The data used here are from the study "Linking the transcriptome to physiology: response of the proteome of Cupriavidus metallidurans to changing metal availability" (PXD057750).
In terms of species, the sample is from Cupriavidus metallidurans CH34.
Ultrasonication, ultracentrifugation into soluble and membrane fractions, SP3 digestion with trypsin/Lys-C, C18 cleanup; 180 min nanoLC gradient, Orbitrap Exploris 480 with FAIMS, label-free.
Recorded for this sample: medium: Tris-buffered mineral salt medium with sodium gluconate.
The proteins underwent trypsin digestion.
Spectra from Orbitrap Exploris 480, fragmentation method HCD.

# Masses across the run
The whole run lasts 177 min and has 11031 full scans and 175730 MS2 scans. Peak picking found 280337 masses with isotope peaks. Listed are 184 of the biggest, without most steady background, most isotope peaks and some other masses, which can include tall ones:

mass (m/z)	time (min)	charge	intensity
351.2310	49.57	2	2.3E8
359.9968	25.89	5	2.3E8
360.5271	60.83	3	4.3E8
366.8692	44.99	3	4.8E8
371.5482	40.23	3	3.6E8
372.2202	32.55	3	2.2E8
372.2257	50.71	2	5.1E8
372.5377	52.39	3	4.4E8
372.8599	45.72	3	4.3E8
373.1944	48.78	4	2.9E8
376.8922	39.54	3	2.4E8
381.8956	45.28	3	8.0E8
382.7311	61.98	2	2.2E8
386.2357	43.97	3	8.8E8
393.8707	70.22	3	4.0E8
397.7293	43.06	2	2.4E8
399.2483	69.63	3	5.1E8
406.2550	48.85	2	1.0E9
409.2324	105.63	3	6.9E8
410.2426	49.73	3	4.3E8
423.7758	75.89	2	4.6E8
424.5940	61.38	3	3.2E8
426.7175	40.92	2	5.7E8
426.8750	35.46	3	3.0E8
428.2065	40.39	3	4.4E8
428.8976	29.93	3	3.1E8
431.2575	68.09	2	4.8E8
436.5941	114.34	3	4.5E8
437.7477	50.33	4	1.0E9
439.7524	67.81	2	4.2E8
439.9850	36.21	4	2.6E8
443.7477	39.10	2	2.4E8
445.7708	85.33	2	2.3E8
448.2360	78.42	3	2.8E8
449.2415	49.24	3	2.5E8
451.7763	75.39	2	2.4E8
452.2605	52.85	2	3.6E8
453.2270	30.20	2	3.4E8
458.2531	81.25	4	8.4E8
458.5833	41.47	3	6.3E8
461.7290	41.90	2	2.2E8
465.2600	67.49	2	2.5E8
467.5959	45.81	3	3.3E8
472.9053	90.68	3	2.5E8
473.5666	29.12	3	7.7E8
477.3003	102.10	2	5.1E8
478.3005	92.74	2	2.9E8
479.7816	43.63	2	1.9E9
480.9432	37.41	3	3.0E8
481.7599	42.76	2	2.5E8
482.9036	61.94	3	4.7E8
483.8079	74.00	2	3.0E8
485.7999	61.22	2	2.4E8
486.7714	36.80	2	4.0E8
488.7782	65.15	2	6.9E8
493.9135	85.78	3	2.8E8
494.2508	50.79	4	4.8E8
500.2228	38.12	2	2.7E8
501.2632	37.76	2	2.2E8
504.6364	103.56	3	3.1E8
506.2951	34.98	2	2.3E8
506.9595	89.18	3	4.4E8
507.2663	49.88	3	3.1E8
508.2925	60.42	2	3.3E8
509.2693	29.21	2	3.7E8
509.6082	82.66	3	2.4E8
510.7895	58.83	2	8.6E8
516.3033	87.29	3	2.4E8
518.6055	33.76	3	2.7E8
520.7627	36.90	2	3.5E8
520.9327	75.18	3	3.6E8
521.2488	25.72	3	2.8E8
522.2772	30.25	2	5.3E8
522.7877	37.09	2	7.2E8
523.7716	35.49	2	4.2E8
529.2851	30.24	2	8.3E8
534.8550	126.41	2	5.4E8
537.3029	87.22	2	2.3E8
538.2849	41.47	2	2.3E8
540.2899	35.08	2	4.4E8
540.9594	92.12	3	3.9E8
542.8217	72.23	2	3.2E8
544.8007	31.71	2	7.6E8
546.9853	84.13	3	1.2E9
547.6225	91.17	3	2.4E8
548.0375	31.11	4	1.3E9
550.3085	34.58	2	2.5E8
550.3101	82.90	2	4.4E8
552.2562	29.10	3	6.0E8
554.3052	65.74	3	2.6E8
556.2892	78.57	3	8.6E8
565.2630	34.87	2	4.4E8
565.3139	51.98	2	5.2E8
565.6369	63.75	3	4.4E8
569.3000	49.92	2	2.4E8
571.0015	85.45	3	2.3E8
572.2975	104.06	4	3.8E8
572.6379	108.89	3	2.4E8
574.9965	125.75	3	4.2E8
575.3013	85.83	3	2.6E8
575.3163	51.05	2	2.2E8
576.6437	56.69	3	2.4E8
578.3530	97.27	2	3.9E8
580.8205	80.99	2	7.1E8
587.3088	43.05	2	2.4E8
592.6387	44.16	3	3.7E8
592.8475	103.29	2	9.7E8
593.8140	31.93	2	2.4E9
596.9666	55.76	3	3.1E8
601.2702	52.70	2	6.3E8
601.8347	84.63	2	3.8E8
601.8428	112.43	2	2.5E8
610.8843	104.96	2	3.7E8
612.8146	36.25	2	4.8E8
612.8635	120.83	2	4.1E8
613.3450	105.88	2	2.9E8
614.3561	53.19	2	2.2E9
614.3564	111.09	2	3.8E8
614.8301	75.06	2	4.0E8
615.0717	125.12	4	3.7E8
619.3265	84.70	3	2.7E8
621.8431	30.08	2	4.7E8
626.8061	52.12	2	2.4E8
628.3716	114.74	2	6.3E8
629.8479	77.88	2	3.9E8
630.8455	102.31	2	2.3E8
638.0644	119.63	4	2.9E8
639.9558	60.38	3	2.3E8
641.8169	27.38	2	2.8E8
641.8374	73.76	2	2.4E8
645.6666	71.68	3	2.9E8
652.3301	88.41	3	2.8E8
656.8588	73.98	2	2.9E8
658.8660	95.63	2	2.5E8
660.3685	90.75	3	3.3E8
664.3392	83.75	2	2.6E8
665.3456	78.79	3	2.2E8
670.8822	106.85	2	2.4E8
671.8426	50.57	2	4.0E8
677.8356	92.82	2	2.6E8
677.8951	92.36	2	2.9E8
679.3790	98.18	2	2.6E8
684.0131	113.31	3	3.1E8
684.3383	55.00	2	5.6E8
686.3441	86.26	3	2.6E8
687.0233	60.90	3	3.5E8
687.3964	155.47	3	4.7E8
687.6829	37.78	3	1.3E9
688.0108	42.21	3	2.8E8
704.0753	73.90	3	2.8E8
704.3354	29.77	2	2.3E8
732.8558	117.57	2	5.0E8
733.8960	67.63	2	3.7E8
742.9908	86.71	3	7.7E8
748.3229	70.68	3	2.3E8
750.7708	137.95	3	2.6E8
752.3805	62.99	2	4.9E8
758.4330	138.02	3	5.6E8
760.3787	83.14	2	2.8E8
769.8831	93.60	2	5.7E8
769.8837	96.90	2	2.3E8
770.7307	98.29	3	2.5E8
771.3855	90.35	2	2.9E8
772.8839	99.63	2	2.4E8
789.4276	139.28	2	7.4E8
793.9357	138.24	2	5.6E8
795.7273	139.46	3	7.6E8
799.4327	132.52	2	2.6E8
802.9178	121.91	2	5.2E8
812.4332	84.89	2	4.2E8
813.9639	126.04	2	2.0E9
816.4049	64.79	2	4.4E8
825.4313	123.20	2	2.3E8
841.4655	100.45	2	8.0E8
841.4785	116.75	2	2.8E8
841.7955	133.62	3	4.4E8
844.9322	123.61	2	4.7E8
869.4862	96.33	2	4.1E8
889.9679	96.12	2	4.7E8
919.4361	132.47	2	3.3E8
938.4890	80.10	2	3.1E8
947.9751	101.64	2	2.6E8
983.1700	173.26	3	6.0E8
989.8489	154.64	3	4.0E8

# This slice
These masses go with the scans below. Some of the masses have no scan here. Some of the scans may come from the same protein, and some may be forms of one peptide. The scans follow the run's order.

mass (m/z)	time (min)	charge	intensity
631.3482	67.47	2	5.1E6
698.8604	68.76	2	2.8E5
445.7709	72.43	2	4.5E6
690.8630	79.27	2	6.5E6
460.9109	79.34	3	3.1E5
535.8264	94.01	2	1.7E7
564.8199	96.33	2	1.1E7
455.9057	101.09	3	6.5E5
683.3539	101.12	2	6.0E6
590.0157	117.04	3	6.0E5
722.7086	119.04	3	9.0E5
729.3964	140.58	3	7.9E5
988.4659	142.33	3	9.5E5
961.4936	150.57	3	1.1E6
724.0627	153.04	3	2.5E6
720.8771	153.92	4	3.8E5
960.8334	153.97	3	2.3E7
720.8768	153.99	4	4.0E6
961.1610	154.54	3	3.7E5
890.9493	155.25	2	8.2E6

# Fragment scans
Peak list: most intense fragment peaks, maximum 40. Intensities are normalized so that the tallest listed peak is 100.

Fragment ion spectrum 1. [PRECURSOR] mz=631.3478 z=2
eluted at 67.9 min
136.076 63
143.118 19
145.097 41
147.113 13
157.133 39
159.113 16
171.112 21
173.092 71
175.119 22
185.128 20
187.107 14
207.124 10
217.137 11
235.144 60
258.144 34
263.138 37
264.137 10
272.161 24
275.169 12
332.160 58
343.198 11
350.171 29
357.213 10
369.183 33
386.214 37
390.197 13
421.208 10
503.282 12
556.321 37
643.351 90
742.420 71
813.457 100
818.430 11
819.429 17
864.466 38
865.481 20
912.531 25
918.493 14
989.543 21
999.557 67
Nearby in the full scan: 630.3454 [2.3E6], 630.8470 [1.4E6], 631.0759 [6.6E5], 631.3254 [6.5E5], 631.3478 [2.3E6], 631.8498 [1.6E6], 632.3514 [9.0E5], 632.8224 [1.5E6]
Interpretation: VYSVAVSGLPGGR [99%]
Protein: DNA topoisomerase 4 subunit A (parC, Q1LKD0)
Peaks accounted for: y9 = 813.457; y7 = 643.351; y8 = 742.420; y11 = 999.557; Y immonium = 136.076; a2 = 235.144; b3-H2O = 332.160; y4 = 386.214; b2 = 263.138; y6 = 556.321; SVA internal = 258.144; b3 = 350.171; y10 = 912.531; y1 = 175.119; VA internal = 171.112; VA-CO internal = 143.118; SV-CO internal = 159.113; SV internal = 187.107; SVAV internal = 357.213; YSVA internal = 421.208

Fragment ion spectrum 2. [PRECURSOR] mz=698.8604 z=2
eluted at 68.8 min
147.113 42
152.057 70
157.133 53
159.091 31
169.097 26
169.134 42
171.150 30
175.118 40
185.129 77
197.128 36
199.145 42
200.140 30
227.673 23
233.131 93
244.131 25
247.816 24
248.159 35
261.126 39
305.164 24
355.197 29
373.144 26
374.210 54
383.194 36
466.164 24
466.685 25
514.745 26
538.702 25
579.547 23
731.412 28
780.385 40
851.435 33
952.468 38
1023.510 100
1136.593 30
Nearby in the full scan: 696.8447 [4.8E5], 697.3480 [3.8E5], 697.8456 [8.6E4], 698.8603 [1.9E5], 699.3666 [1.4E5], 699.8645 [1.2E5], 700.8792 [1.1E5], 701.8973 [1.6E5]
Interpretation: M[+15.9949]LIATAGGN[+0.9840]GFVTK [85%]
Protein: DNA topoisomerase 4 subunit A (parC, Q1LKD0)
Peaks accounted for: y11 = 1023.510; a2 = 233.131; b3 = 374.210; y1 = 147.113; y8 = 780.385; b2 = 261.126; y10 = 952.468; b2-CH4SO = 197.128; y2 = 248.159; y12 = 1136.593; ATA internal = 244.131

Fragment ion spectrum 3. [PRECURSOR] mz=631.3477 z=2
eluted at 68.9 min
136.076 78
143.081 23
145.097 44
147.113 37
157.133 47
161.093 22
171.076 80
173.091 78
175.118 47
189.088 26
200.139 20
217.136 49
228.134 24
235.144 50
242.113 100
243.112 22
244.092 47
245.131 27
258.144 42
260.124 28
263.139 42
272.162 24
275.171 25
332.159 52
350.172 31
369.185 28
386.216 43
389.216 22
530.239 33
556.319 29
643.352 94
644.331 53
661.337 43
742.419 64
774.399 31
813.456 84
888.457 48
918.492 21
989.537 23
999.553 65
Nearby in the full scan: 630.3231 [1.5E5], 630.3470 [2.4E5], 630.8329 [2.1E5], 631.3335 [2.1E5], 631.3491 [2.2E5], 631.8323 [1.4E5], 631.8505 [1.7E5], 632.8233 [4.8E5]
The same precursor as scan 1. The peaks in common include scan 1's b3, y1, y4, y6, y7, y8, y9 and y11.
Interpretation: VYSVAVSGLPGGR [99%]
Protein: DNA topoisomerase 4 subunit A (parC, Q1LKD0)
Peaks accounted for: y7 = 643.352; y9 = 813.456; Y immonium = 136.076; y11 = 999.553; y8 = 742.419; b3-H2O = 332.159; a2 = 235.144; y1 = 175.118; y4 = 386.216; b2 = 263.139; SVA internal = 258.144; b3 = 350.172; y6 = 556.319; y4-NH3 = 369.185; b2-H2O = 245.131

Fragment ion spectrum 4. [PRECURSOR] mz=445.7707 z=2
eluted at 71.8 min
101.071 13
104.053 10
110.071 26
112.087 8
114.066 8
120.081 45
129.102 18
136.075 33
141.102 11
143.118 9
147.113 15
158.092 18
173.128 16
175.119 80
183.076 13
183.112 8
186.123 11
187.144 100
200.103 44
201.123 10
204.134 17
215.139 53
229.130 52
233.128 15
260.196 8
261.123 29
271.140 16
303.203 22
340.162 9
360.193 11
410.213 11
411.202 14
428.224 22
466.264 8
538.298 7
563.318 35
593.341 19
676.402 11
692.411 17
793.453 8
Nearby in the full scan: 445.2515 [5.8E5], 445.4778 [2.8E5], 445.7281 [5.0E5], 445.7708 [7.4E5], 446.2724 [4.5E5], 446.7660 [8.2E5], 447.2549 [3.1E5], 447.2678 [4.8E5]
Interpretation: TLIPYVGK [99%]
Protein: DNA topoisomerase 4 subunit A (parC, Q1LKD0)
Peaks accounted for: a2 = 187.144; b2 = 215.139; y5 = 563.318; Y immonium = 136.075; y3 = 303.203; y1-H2O = 129.102; y2 = 204.134; y1 = 147.113; PYV internal = 360.193; y2-H2O = 186.123; y6 = 676.402; y4 = 466.264

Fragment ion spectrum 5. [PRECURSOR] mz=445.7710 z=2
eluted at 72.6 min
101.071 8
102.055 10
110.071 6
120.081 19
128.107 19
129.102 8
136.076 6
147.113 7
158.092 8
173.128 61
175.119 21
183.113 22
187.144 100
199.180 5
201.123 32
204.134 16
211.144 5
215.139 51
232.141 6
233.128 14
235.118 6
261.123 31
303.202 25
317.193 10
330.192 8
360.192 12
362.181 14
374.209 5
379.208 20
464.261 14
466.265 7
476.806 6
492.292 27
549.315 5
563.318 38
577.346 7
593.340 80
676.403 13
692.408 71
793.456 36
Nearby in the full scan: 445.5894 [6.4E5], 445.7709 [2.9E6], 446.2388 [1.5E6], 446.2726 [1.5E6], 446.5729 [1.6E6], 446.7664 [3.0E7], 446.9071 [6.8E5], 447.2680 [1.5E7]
Same precursor as scan 4. Recurring here: that scan's b2, y1, y2, y3, y4, y5 and y6.
Interpretation: TLIPYVGK [99%]
Protein: DNA topoisomerase 4 subunit A (parC, Q1LKD0)
Peaks accounted for: a2 = 187.144; b2 = 215.139; y5 = 563.318; y3 = 303.202; y2 = 204.134; y6 = 676.403; PYV internal = 360.192; y6-NH3++ = 330.192; y1-H2O = 129.102; y4 = 466.265; y1 = 147.113; Y immonium = 136.076; IPY internal = 374.209
Another precursor seems to contribute: VTVTIFGR, charge 2, m/z 446.77; its peaks: y1 = 175.119; b2 = 201.123; y2 = 232.141; y3 = 379.208; y4 = 492.292; y5 = 593.340; y6 = 692.408; y7 = 793.456

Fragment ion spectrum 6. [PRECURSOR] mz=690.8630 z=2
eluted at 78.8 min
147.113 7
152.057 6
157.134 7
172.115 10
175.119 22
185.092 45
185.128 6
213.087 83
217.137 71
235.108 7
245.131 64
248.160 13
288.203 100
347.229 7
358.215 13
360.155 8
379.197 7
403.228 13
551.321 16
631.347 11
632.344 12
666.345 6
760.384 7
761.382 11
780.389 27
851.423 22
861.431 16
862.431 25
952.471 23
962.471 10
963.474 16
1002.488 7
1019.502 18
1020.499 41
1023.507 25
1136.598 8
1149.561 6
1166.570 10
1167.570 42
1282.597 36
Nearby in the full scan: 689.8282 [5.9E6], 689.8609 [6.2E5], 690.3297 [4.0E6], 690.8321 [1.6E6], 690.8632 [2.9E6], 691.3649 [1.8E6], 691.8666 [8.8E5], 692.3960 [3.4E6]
Against scan 2, this peptide measures about 15.99 Da lighter. Shared peaks include that scan's y1, y2, y8, y10, y11 and y12. Moved by the same mass: scan 2's b2 to 245.131, b3 to 358.215.
Interpretation: MLIATAGGN[+0.9840]GFVTK [98%]
Protein: DNA topoisomerase 4 subunit A (parC, Q1LKD0)
Peaks accounted for: a2 = 217.137; b2 = 245.131; y8 = 780.389; y11 = 1023.507; y10 = 952.471; y9 = 851.423; y5 = 551.321; b3 = 358.215; y2 = 248.160; y12 = 1136.598; y1 = 147.113; y3 = 347.229; y6 = 666.345

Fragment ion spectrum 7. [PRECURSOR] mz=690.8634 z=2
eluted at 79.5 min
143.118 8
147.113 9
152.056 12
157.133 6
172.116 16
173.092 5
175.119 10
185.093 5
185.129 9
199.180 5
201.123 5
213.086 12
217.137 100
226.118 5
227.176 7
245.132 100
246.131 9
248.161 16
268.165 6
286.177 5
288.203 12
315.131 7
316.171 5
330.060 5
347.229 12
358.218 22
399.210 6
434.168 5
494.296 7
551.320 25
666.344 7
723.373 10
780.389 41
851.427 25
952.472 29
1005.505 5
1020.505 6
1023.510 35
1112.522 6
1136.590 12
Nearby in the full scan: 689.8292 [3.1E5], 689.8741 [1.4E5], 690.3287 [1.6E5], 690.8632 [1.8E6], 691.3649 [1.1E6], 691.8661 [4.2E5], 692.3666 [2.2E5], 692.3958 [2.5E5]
The same precursor as scan 6. Recurring here: scan 6's y3, y5, y6, y8, y9, y10, y11 and y12.
Interpretation: MLIATAGGN[+0.9840]GFVTK [99%]
Protein: DNA topoisomerase 4 subunit A (parC, Q1LKD0)
Peaks accounted for: b2 = 245.132; a2 = 217.137; y8 = 780.389; y11 = 1023.510; y10 = 952.472; y9 = 851.427; y5 = 551.320; b3 = 358.218; y2 = 248.161; y3 = 347.229; y12 = 1136.590; y7 = 723.373; IA internal = 185.129; y1 = 147.113; y6 = 666.344; y4 = 494.296; LI internal = 227.176; IA-CO internal = 157.133; IAT-H2O internal = 268.165; VT internal = 201.123; y11-H2O = 1005.505; IAT internal = 286.177; LI-CO internal = 199.180; AT internal = 173.092

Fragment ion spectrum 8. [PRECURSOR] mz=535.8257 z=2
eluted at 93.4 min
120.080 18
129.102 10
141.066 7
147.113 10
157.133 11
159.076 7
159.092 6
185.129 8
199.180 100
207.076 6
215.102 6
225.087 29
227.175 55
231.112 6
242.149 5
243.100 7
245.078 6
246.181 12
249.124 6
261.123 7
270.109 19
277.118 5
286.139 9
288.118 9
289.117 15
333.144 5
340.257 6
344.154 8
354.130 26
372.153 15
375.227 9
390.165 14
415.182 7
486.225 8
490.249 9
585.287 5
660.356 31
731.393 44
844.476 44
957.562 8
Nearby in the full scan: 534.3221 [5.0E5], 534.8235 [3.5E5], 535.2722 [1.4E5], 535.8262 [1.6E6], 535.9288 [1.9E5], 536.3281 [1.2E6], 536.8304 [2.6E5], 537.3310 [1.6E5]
Interpretation: LLLAGLDEVK [99%]
Protein: DNA topoisomerase 4 subunit A (parC, Q1LKD0)
Peaks accounted for: a2 = 199.180; b2 = 227.175; y8 = 844.476; y7 = 731.393; y6 = 660.356; y2 = 246.181; LA-CO internal = 157.133; y1 = 147.113; y1-H2O = 129.102; y3 = 375.227; y4 = 490.249; GLD internal = 286.139; y9 = 957.562; LA internal = 185.129; GLDE internal = 415.182; DE internal = 245.078; b3 = 340.257; LAG internal = 242.149

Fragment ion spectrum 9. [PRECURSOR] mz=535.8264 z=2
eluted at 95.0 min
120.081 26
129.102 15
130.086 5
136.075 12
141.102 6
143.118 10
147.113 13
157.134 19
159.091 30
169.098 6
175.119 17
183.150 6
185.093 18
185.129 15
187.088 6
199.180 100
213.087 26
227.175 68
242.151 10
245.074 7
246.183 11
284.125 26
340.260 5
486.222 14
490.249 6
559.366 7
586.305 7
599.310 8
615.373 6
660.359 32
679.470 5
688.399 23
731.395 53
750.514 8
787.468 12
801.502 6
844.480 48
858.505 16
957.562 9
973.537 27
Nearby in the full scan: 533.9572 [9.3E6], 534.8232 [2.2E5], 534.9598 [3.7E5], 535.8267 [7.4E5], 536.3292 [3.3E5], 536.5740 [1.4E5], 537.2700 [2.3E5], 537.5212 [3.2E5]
Same precursor as scan 8, but 2 min later. Recurring here: that scan's b3, y1, y2, y4, y6, y7, y8 and y9.
Interpretation: LLLAGLDEVK [99%]
Protein: DNA topoisomerase 4 subunit A (parC, Q1LKD0)
Peaks accounted for: a2 = 199.180; b2 = 227.175; y7 = 731.395; y8 = 844.480; y6 = 660.359; LA-CO internal = 157.134; LA internal = 185.129; y1-H2O = 129.102; y1 = 147.113; y2 = 246.183; LAG internal = 242.151; y9 = 957.562; y5-NH3 = 586.305; y4 = 490.249; y1-NH3 = 130.086; b3 = 340.260

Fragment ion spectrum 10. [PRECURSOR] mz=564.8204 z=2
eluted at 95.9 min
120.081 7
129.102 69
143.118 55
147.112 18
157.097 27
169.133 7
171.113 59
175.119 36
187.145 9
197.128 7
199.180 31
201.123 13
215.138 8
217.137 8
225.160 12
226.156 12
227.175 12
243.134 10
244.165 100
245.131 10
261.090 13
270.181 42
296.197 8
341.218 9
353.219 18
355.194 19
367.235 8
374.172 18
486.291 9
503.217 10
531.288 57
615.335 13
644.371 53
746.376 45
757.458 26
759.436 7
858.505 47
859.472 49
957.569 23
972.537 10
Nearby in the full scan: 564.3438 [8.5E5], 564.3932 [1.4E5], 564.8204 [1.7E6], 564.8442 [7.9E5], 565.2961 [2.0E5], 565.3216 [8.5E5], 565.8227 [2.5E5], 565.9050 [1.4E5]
Interpretation: GVILMELEPK [99%]
Protein: DNA topoisomerase 4 subunit A (parC, Q1LKD0)
Peaks accounted for: y2 = 244.165; a2 = 129.102; y7 = 859.472; y6 = 746.376; b3 = 270.181; IL-CO internal = 199.180; b2 = 157.097; y3-H2O = 355.194; y1 = 147.112; LME internal = 374.172; ME internal = 261.090; y5 = 615.335; IL internal = 227.175; y2-H2O = 226.156; y8 = 972.537; MELE internal = 503.217; LM internal = 245.131; EL internal = 243.134; y4 = 486.291; LM-CO internal = 217.137; EL-CO internal = 215.138
Another precursor seems to contribute: AVVTLIGAIDR, charge 2, m/z 564.34; its peaks: b2 = 171.113; y1 = 175.119; y5 = 531.288; y6 = 644.371; y7 = 757.458; y8 = 858.505; y9 = 957.569

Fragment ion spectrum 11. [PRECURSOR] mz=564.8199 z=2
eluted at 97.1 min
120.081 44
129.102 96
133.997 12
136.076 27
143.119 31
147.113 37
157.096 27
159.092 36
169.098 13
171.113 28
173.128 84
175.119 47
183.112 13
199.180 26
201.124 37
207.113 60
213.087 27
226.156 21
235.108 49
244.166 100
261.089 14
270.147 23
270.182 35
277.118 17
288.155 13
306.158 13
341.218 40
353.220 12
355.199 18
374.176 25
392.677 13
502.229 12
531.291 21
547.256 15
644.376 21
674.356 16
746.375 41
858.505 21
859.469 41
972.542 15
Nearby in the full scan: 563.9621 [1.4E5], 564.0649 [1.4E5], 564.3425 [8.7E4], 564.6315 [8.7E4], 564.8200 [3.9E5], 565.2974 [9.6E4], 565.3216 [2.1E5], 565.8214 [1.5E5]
Same precursor as scan 10. The peaks in common include that scan's b2, b3, y1, y2, y6 and y8.
Interpretation: GVILMELEPK [99%]
Protein: DNA topoisomerase 4 subunit A (parC, Q1LKD0)
Peaks accounted for: y2 = 244.166; a2 = 129.102; y6 = 746.375; y1 = 147.113; b3 = 270.182; b2 = 157.096; LME internal = 374.176; y2-H2O = 226.156; y3-H2O = 355.199; y8 = 972.542

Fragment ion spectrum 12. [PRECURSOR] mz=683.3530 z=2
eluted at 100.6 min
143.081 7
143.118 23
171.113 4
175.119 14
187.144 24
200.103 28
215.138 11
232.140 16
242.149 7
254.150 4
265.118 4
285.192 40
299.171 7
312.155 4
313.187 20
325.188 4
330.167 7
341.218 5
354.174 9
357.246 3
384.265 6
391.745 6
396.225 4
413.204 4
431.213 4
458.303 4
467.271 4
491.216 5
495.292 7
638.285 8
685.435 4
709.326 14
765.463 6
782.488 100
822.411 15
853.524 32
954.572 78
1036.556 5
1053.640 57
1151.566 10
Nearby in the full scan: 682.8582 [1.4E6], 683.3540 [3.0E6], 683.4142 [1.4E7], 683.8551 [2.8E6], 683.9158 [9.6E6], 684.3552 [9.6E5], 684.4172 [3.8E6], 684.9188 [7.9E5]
Interpretation: TIDTLLAFGSN[+0.9840]GR [95%]
Protein: DNA topoisomerase 4 subunit A (parC, Q1LKD0)
Peaks accounted for: a2 = 187.144; y2 = 232.140; y8 = 822.411; y7 = 709.326; y1 = 175.119; b2 = 215.138; y11 = 1151.566; y6 = 638.285; b3 = 330.167; y5 = 491.216; y10 = 1036.556; b3-H2O = 312.155; b4 = 431.213; b4-H2O = 413.204

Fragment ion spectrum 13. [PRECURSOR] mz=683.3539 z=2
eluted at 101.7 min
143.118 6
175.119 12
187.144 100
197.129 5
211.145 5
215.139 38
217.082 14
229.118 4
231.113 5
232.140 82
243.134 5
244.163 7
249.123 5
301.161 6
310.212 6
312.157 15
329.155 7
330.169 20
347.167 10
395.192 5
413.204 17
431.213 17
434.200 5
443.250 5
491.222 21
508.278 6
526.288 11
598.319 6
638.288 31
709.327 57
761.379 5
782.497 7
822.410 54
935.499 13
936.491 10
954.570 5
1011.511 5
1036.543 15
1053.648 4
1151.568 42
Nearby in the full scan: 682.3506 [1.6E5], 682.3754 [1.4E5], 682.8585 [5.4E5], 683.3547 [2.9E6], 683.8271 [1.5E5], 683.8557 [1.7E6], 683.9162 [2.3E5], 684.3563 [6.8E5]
The same precursor as scan 12. Recurring here: that scan's y1, y2, y5, y6, y7, y8, y10 and y11.
Interpretation: TIDTLLAFGSN[+0.9840]GR [99%]
Protein: DNA topoisomerase 4 subunit A (parC, Q1LKD0)
Peaks accounted for: a2 = 187.144; y2 = 232.140; y7 = 709.327; y8 = 822.410; y11 = 1151.568; b2 = 215.139; y6 = 638.288; y5 = 491.222; b3 = 330.169; b4-H2O = 413.204; b4 = 431.213; y10 = 1036.543; b3-H2O = 312.157; DT internal = 217.082; y9 = 935.499; y1 = 175.119; b5-H2O = 526.288; y3 = 347.167; y3-H2O = 329.155; IDTL internal = 443.250; y4 = 434.200; b2-H2O = 197.129; ID internal = 229.118

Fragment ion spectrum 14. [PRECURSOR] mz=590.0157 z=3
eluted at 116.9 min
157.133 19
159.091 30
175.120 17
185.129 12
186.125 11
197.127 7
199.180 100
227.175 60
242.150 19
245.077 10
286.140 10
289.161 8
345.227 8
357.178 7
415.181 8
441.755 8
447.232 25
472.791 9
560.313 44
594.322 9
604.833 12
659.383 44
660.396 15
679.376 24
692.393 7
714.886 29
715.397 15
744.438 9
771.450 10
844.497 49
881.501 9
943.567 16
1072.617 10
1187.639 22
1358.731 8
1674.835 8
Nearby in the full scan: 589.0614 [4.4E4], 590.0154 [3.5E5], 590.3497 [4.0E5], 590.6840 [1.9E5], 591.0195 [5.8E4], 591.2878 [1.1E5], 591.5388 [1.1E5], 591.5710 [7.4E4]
Relative to scan 9, this peptide measures about 697.39 Da heavier. Shared peaks include scan 9's b2. Shifted by that mass: scan 9's y1 to 844.497 (y8 here), y2 to 943.567 (y9 here), y4 to 1187.639 (y11 here).
Interpretation: LLLAGLDEVK[+57.0215]VLSAGGR [90%]
Protein: DNA topoisomerase 4 subunit A (parC, Q1LKD0)
Peaks accounted for: a2 = 199.180; b2 = 227.175; y8 = 844.497; y7 = 659.383; y6 = 560.313; y14++ = 714.886; y5 = 447.232; y13++ = 679.376; y11 = 1187.639; LAG internal = 242.150; LA-CO internal = 157.133; y1 = 175.120; y9 = 943.567; LA internal = 185.129; DE internal = 245.077; y10 = 1072.617; GLD internal = 286.140; y11++ = 594.322; GLDE internal = 415.181; y3 = 289.161; AGLD internal = 357.178

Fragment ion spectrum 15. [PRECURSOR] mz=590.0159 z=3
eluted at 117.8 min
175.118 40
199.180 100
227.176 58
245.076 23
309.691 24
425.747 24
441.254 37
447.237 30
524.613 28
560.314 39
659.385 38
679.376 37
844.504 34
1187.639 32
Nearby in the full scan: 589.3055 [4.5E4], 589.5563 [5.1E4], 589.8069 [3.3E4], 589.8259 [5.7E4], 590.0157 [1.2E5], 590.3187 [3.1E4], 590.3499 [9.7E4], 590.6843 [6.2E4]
Same precursor as scan 14. The peaks in common include that scan's b2, y1, y5, y6, y7, y8, y11 and y13++.
Interpretation: LLLAGLDEVK[+57.0215]VLSAGGR [75%]
Protein: DNA topoisomerase 4 subunit A (parC, Q1LKD0), if the peptide is right
Peaks accounted for: a2 = 199.180; b2 = 227.176; y1 = 175.118; y6 = 560.314; y7 = 659.385; y13++ = 679.376; y8 = 844.504; y11 = 1187.639; y5 = 447.237; DE internal = 245.076

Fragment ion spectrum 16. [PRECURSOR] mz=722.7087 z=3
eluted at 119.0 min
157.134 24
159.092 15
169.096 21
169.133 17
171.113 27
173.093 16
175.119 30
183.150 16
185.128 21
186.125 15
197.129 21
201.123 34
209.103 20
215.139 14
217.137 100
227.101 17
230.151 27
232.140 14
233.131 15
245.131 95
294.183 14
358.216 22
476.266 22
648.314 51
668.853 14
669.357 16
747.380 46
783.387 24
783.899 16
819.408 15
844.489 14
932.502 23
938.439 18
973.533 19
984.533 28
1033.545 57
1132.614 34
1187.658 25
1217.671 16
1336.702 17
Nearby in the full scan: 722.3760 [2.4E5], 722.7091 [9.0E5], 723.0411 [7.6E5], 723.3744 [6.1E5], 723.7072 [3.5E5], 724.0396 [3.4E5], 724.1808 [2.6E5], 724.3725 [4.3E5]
Interpretation: MLIATAGGNGFVTK[+58.0055]VGDMIGR [35%]
Protein: DNA topoisomerase 4 subunit A (parC, Q1LKD0), if the peptide is right
Peaks accounted for: a2 = 217.137; b2 = 245.131; y6 = 648.314; y7 = 747.380; VT internal = 201.123; y1 = 175.119; IG internal = 171.113; IA-CO internal = 157.134; y15++ = 783.387; b3 = 358.216; y4 = 476.266; IA internal = 185.128; AT internal = 173.093; y12++ = 669.357; y2 = 232.140

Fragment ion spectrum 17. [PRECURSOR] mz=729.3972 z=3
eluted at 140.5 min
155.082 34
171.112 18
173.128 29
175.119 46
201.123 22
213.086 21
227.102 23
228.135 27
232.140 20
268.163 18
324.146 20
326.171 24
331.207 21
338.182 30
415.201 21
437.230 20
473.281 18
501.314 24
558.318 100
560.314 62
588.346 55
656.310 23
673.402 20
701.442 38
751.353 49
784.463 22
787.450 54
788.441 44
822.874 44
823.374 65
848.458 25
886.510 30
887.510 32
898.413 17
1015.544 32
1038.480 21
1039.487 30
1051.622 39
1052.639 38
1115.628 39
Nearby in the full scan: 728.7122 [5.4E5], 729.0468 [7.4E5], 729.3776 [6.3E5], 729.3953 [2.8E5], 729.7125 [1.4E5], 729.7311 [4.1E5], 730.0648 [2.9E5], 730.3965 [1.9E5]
Interpretation: ETLMQAVAVGAPGLM[+15.9949]ISGIGVR [90%]
Protein: DNA topoisomerase 4 subunit A (parC, Q1LKD0)
Peaks accounted for: y11++ = 558.318; y6 = 588.346; y1 = 175.119; y11-CH4SO = 1051.622; y11 = 1115.628; y7 = 701.442; AVG internal = 228.135; y8 = 848.458; y5 = 501.314; b3-H2O = 326.171; b6-H2O = 656.310; y8-CH4SO = 784.463; PGLM[+15.9949] internal = 415.201; b2-H2O = 213.086; y3 = 331.207; PGL internal = 268.163
Another precursor seems to contribute: HWIEQGFASLEVNLSQLGR, charge 3, m/z 728.71; its peaks: y2 = 232.140; b2 = 324.146; b3 = 437.230; y4 = 473.281; y5 = 560.314; y6 = 673.402; b6 = 751.353; y8 = 886.510

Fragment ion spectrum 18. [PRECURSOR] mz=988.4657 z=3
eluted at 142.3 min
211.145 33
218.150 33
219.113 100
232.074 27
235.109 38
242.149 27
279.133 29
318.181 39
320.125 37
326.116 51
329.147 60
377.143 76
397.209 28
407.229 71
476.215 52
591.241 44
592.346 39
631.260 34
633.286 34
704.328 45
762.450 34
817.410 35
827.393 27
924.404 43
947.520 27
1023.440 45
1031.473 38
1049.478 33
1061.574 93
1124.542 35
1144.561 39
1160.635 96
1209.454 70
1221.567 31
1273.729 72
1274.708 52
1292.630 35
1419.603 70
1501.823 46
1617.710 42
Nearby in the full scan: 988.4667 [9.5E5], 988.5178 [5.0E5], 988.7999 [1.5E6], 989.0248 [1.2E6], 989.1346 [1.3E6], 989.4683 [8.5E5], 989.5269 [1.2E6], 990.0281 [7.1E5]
Interpretation: AFVTLDEGDTLLAPTPIGEEC[+57.0215]THVAC[+57.0215]F [90%]
Protein: DNA topoisomerase 4 subunit A (parC, Q1LKD0)
Peaks accounted for: b2 = 219.113; y10 = 1209.454; y12 = 1419.603; y2 = 326.116; y14 = 1617.710; b11-H2O = 1144.561; b3 = 318.181; b10-H2O = 1031.473; y5 = 633.286; b10 = 1049.478; PIGE internal = 397.209

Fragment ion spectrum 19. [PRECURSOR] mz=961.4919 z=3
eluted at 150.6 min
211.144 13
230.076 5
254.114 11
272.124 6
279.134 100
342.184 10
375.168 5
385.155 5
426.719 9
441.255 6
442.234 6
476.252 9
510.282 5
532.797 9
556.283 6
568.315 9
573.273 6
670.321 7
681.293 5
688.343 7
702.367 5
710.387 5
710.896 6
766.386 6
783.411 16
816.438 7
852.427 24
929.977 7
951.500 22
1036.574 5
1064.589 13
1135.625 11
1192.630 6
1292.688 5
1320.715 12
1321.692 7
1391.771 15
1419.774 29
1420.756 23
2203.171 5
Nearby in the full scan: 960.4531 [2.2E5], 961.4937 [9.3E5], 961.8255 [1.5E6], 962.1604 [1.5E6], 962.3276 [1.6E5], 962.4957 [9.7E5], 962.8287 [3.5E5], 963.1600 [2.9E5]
Interpretation: GDGVPVTTLIDLAAGTQ[+0.9840]IAHTFAGAAEQR selected as M+1 [20%]; or GDGVPVTTLIDLAAGTQIAHTFAGAAEQ[+0.9840]R selected as M+1 [15%]; or MTM[+15.9949]TQDSRPLLTLNPGHVSLDDLRR [10%]; or GDGVPVTTLIDLAAGTQIAHTFAGAAEQR selected as M+2 [5%]
Protein: DNA topoisomerase 4 subunit A (parC, Q1LKD0), if the peptide is right
Fragments explained for the first candidate: y5-NH3++ = 279.134; DGV internal = 272.124; y5-H2O = 556.283; b3 = 230.076; y7 = 702.367

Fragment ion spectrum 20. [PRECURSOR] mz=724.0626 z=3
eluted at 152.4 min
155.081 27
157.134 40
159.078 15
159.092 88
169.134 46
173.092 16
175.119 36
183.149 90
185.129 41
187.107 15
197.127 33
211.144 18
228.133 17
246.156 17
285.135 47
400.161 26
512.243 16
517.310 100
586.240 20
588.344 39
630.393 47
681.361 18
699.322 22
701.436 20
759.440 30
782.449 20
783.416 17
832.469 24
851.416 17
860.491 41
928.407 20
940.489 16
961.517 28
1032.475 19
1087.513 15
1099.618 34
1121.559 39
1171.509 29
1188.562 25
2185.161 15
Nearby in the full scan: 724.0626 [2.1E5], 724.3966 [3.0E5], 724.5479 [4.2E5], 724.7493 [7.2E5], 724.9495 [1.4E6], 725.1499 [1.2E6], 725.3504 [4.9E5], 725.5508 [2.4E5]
Relative to scan 17, the neutral mass is about 16.00 Da lighter. The peaks in common include that scan's y1, y6 and y7. Shifted by that mass: that scan's y8 to 832.469, y11 to 1099.618.
Interpretation: ETLMQAVAVGAPGLMISGIGVR [60%]
Protein: DNA topoisomerase 4 subunit A (parC, Q1LKD0), if the peptide is right
Peaks accounted for: y6 = 588.344; y1 = 175.119; y11 = 1099.618; y8 = 832.469; y7 = 701.436

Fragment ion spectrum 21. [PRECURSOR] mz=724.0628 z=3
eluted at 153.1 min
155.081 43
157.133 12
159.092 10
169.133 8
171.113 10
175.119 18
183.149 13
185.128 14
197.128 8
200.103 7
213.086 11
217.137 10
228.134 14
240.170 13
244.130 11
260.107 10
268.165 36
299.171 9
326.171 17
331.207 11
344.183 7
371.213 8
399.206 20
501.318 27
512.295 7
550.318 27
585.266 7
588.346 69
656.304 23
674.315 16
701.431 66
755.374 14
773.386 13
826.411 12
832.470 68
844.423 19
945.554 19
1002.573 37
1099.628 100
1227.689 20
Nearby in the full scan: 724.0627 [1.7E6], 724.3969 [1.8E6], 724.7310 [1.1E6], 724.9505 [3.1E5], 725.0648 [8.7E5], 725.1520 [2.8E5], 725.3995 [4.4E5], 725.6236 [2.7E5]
Compared with scan 17, this peptide measures about 16.00 Da lighter. Shared peaks include scan 17's y1, y3, y5, y6 and y7. Moved by the same mass, divided by the ion's charge: that scan's y8 to 832.470, y11 to 1099.628, y11++ to 550.318.
Interpretation: ETLMQAVAVGAPGLMISGIGVR [99%]
Protein: DNA topoisomerase 4 subunit A (parC, Q1LKD0)
Peaks accounted for: y11 = 1099.628; y6 = 588.346; y8 = 832.470; y7 = 701.431; PG internal = 155.081; y10 = 1002.573; PGL internal = 268.165; y11++ = 550.318; y5 = 501.318; b6-H2O = 656.304; y13 = 1227.689; PGLM internal = 399.206; b8 = 844.423; y9 = 945.554; y1 = 175.119; b3-H2O = 326.171; b6 = 674.315; b7-H2O = 755.374; AVG internal = 228.134; b7 = 773.386; b8-H2O = 826.411; b2-H2O = 213.086; y3 = 331.207; MQ internal = 260.107; AV internal = 171.113; QAV internal = 299.171; b3 = 344.183; b5-H2O = 585.266; QA internal = 200.103

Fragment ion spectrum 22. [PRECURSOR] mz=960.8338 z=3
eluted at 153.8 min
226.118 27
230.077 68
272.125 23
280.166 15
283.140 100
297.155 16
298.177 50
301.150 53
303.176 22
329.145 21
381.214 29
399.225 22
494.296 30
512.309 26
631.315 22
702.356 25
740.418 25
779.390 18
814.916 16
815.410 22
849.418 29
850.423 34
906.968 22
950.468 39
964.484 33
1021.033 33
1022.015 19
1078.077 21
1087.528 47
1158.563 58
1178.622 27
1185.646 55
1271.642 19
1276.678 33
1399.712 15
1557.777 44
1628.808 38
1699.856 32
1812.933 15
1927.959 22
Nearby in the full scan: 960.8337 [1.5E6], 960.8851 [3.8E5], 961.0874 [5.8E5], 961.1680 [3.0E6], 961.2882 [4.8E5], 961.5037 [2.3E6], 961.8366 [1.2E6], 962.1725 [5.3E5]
Interpretation: GDGVPVTTLIDLAAGTQIAHTFAGAAEQR [99%]
Protein: DNA topoisomerase 4 subunit A (parC, Q1LKD0)
Peaks accounted for: b3 = 230.077; y11 = 1158.563; a4 = 301.150; PVT internal = 298.177; y10 = 1087.528; y15 = 1557.777; y9 = 950.468; y16 = 1628.808; y17++ = 850.423; y19++ = 964.484; y25++ = 1276.678; y20++ = 1021.033; y17 = 1699.856; y8 = 849.418; y23++ = 1178.622; PVTTL internal = 512.309; y7 = 702.356; DGV internal = 272.125; y19 = 1927.959; PVTT internal = 399.225; y18++ = 906.968; y2 = 303.176; y6 = 631.315; b4 = 329.145; y12 = 1271.642; y15++ = 779.390; y16++ = 814.916; PVT-H2O internal = 280.166; y18 = 1812.933; y13 = 1399.712

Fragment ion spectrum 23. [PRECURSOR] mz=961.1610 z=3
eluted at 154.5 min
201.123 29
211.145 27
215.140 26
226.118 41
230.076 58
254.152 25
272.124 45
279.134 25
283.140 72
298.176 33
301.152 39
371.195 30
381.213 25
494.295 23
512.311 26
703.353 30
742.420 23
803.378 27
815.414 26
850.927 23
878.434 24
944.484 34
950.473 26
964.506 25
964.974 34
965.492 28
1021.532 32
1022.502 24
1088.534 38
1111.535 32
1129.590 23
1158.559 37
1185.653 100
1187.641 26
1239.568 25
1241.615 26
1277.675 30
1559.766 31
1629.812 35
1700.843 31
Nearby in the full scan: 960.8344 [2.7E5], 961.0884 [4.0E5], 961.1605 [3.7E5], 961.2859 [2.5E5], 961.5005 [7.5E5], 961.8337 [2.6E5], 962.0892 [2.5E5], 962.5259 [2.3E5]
Compared with scan 22, the neutral mass is about 0.98 Da heavier. Recurring here: that scan's b3, y9 and y11. Moved by the same mass, divided by the ion's charge: that scan's y16 to 1629.812, y16++ to 815.414, y17 to 1700.843, y17++ to 850.927, y19++ to 964.974.
Interpretation: GDGVPVTTLIDLAAGTQ[+0.9840]IAHTFAGAAEQR [80%]
Protein: DNA topoisomerase 4 subunit A (parC, Q1LKD0), if the peptide is right
Peaks accounted for: b3 = 230.076; DGV internal = 272.124; AAGT internal = 301.152; y11 = 1158.559; y16 = 1629.812; y19++ = 964.974; PVT internal = 298.176; y20++ = 1021.532; y17 = 1700.843; DLAA internal = 371.195; y9 = 950.473; PVTTL internal = 512.311; y16++ = 815.414; y5-NH3++ = 279.134; GVP internal = 254.152; y17++ = 850.927

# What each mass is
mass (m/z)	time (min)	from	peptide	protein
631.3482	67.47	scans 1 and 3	VYSVAVSGLPGGR	parC
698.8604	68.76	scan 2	M[+15.9949]LIATAGGN[+0.9840]GFVTK	parC
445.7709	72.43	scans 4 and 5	TLIPYVGK	parC
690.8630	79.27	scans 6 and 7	MLIATAGGN[+0.9840]GFVTK	parC
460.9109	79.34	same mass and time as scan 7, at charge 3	MLIATAGGN[+0.9840]GFVTK	parC
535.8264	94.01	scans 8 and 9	LLLAGLDEVK	parC
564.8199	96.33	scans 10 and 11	GVILMELEPK	parC
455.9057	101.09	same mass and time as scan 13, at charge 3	TIDTLLAFGSN[+0.9840]GR	parC
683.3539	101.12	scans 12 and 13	TIDTLLAFGSN[+0.9840]GR	parC
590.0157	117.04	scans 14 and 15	LLLAGLDEVK[+57.0215]VLSAGGR	parC
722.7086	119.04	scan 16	MLIATAGGNGFVTK[+58.0055]VGDMIGR (only a guess)	parC, if the peptide is right
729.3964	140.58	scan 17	ETLMQAVAVGAPGLM[+15.9949]ISGIGVR	parC
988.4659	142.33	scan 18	AFVTLDEGDTLLAPTPIGEEC[+57.0215]THVAC[+57.0215]F	parC
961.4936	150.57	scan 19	GDGVPVTTLIDLAAGTQ[+0.9840]IAHTFAGAAEQR selected as M+1 (only a guess)	parC, if the peptide is right
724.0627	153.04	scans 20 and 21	ETLMQAVAVGAPGLMISGIGVR	parC
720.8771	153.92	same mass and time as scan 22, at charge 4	GDGVPVTTLIDLAAGTQIAHTFAGAAEQR	parC
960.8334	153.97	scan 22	GDGVPVTTLIDLAAGTQIAHTFAGAAEQR	parC
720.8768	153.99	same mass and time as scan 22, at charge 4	GDGVPVTTLIDLAAGTQIAHTFAGAAEQR	parC
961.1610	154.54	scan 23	GDGVPVTTLIDLAAGTQ[+0.9840]IAHTFAGAAEQR (uncertain)	parC, if the peptide is right
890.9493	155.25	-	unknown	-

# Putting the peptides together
- Scans 1, 2, 3, 4, 5, 6, 7, 8, 9, 10, 11, 12, 13, 14, 17, 18, 21 and 22: 10 peptides of DNA topoisomerase 4 subunit A (parC, Q1LKD0). These scans cover residues 571-639, 652-678, 684-732 and 745-752 of its 776 residues. Scans 15, 16, 19, 20 and 23 may belong here too.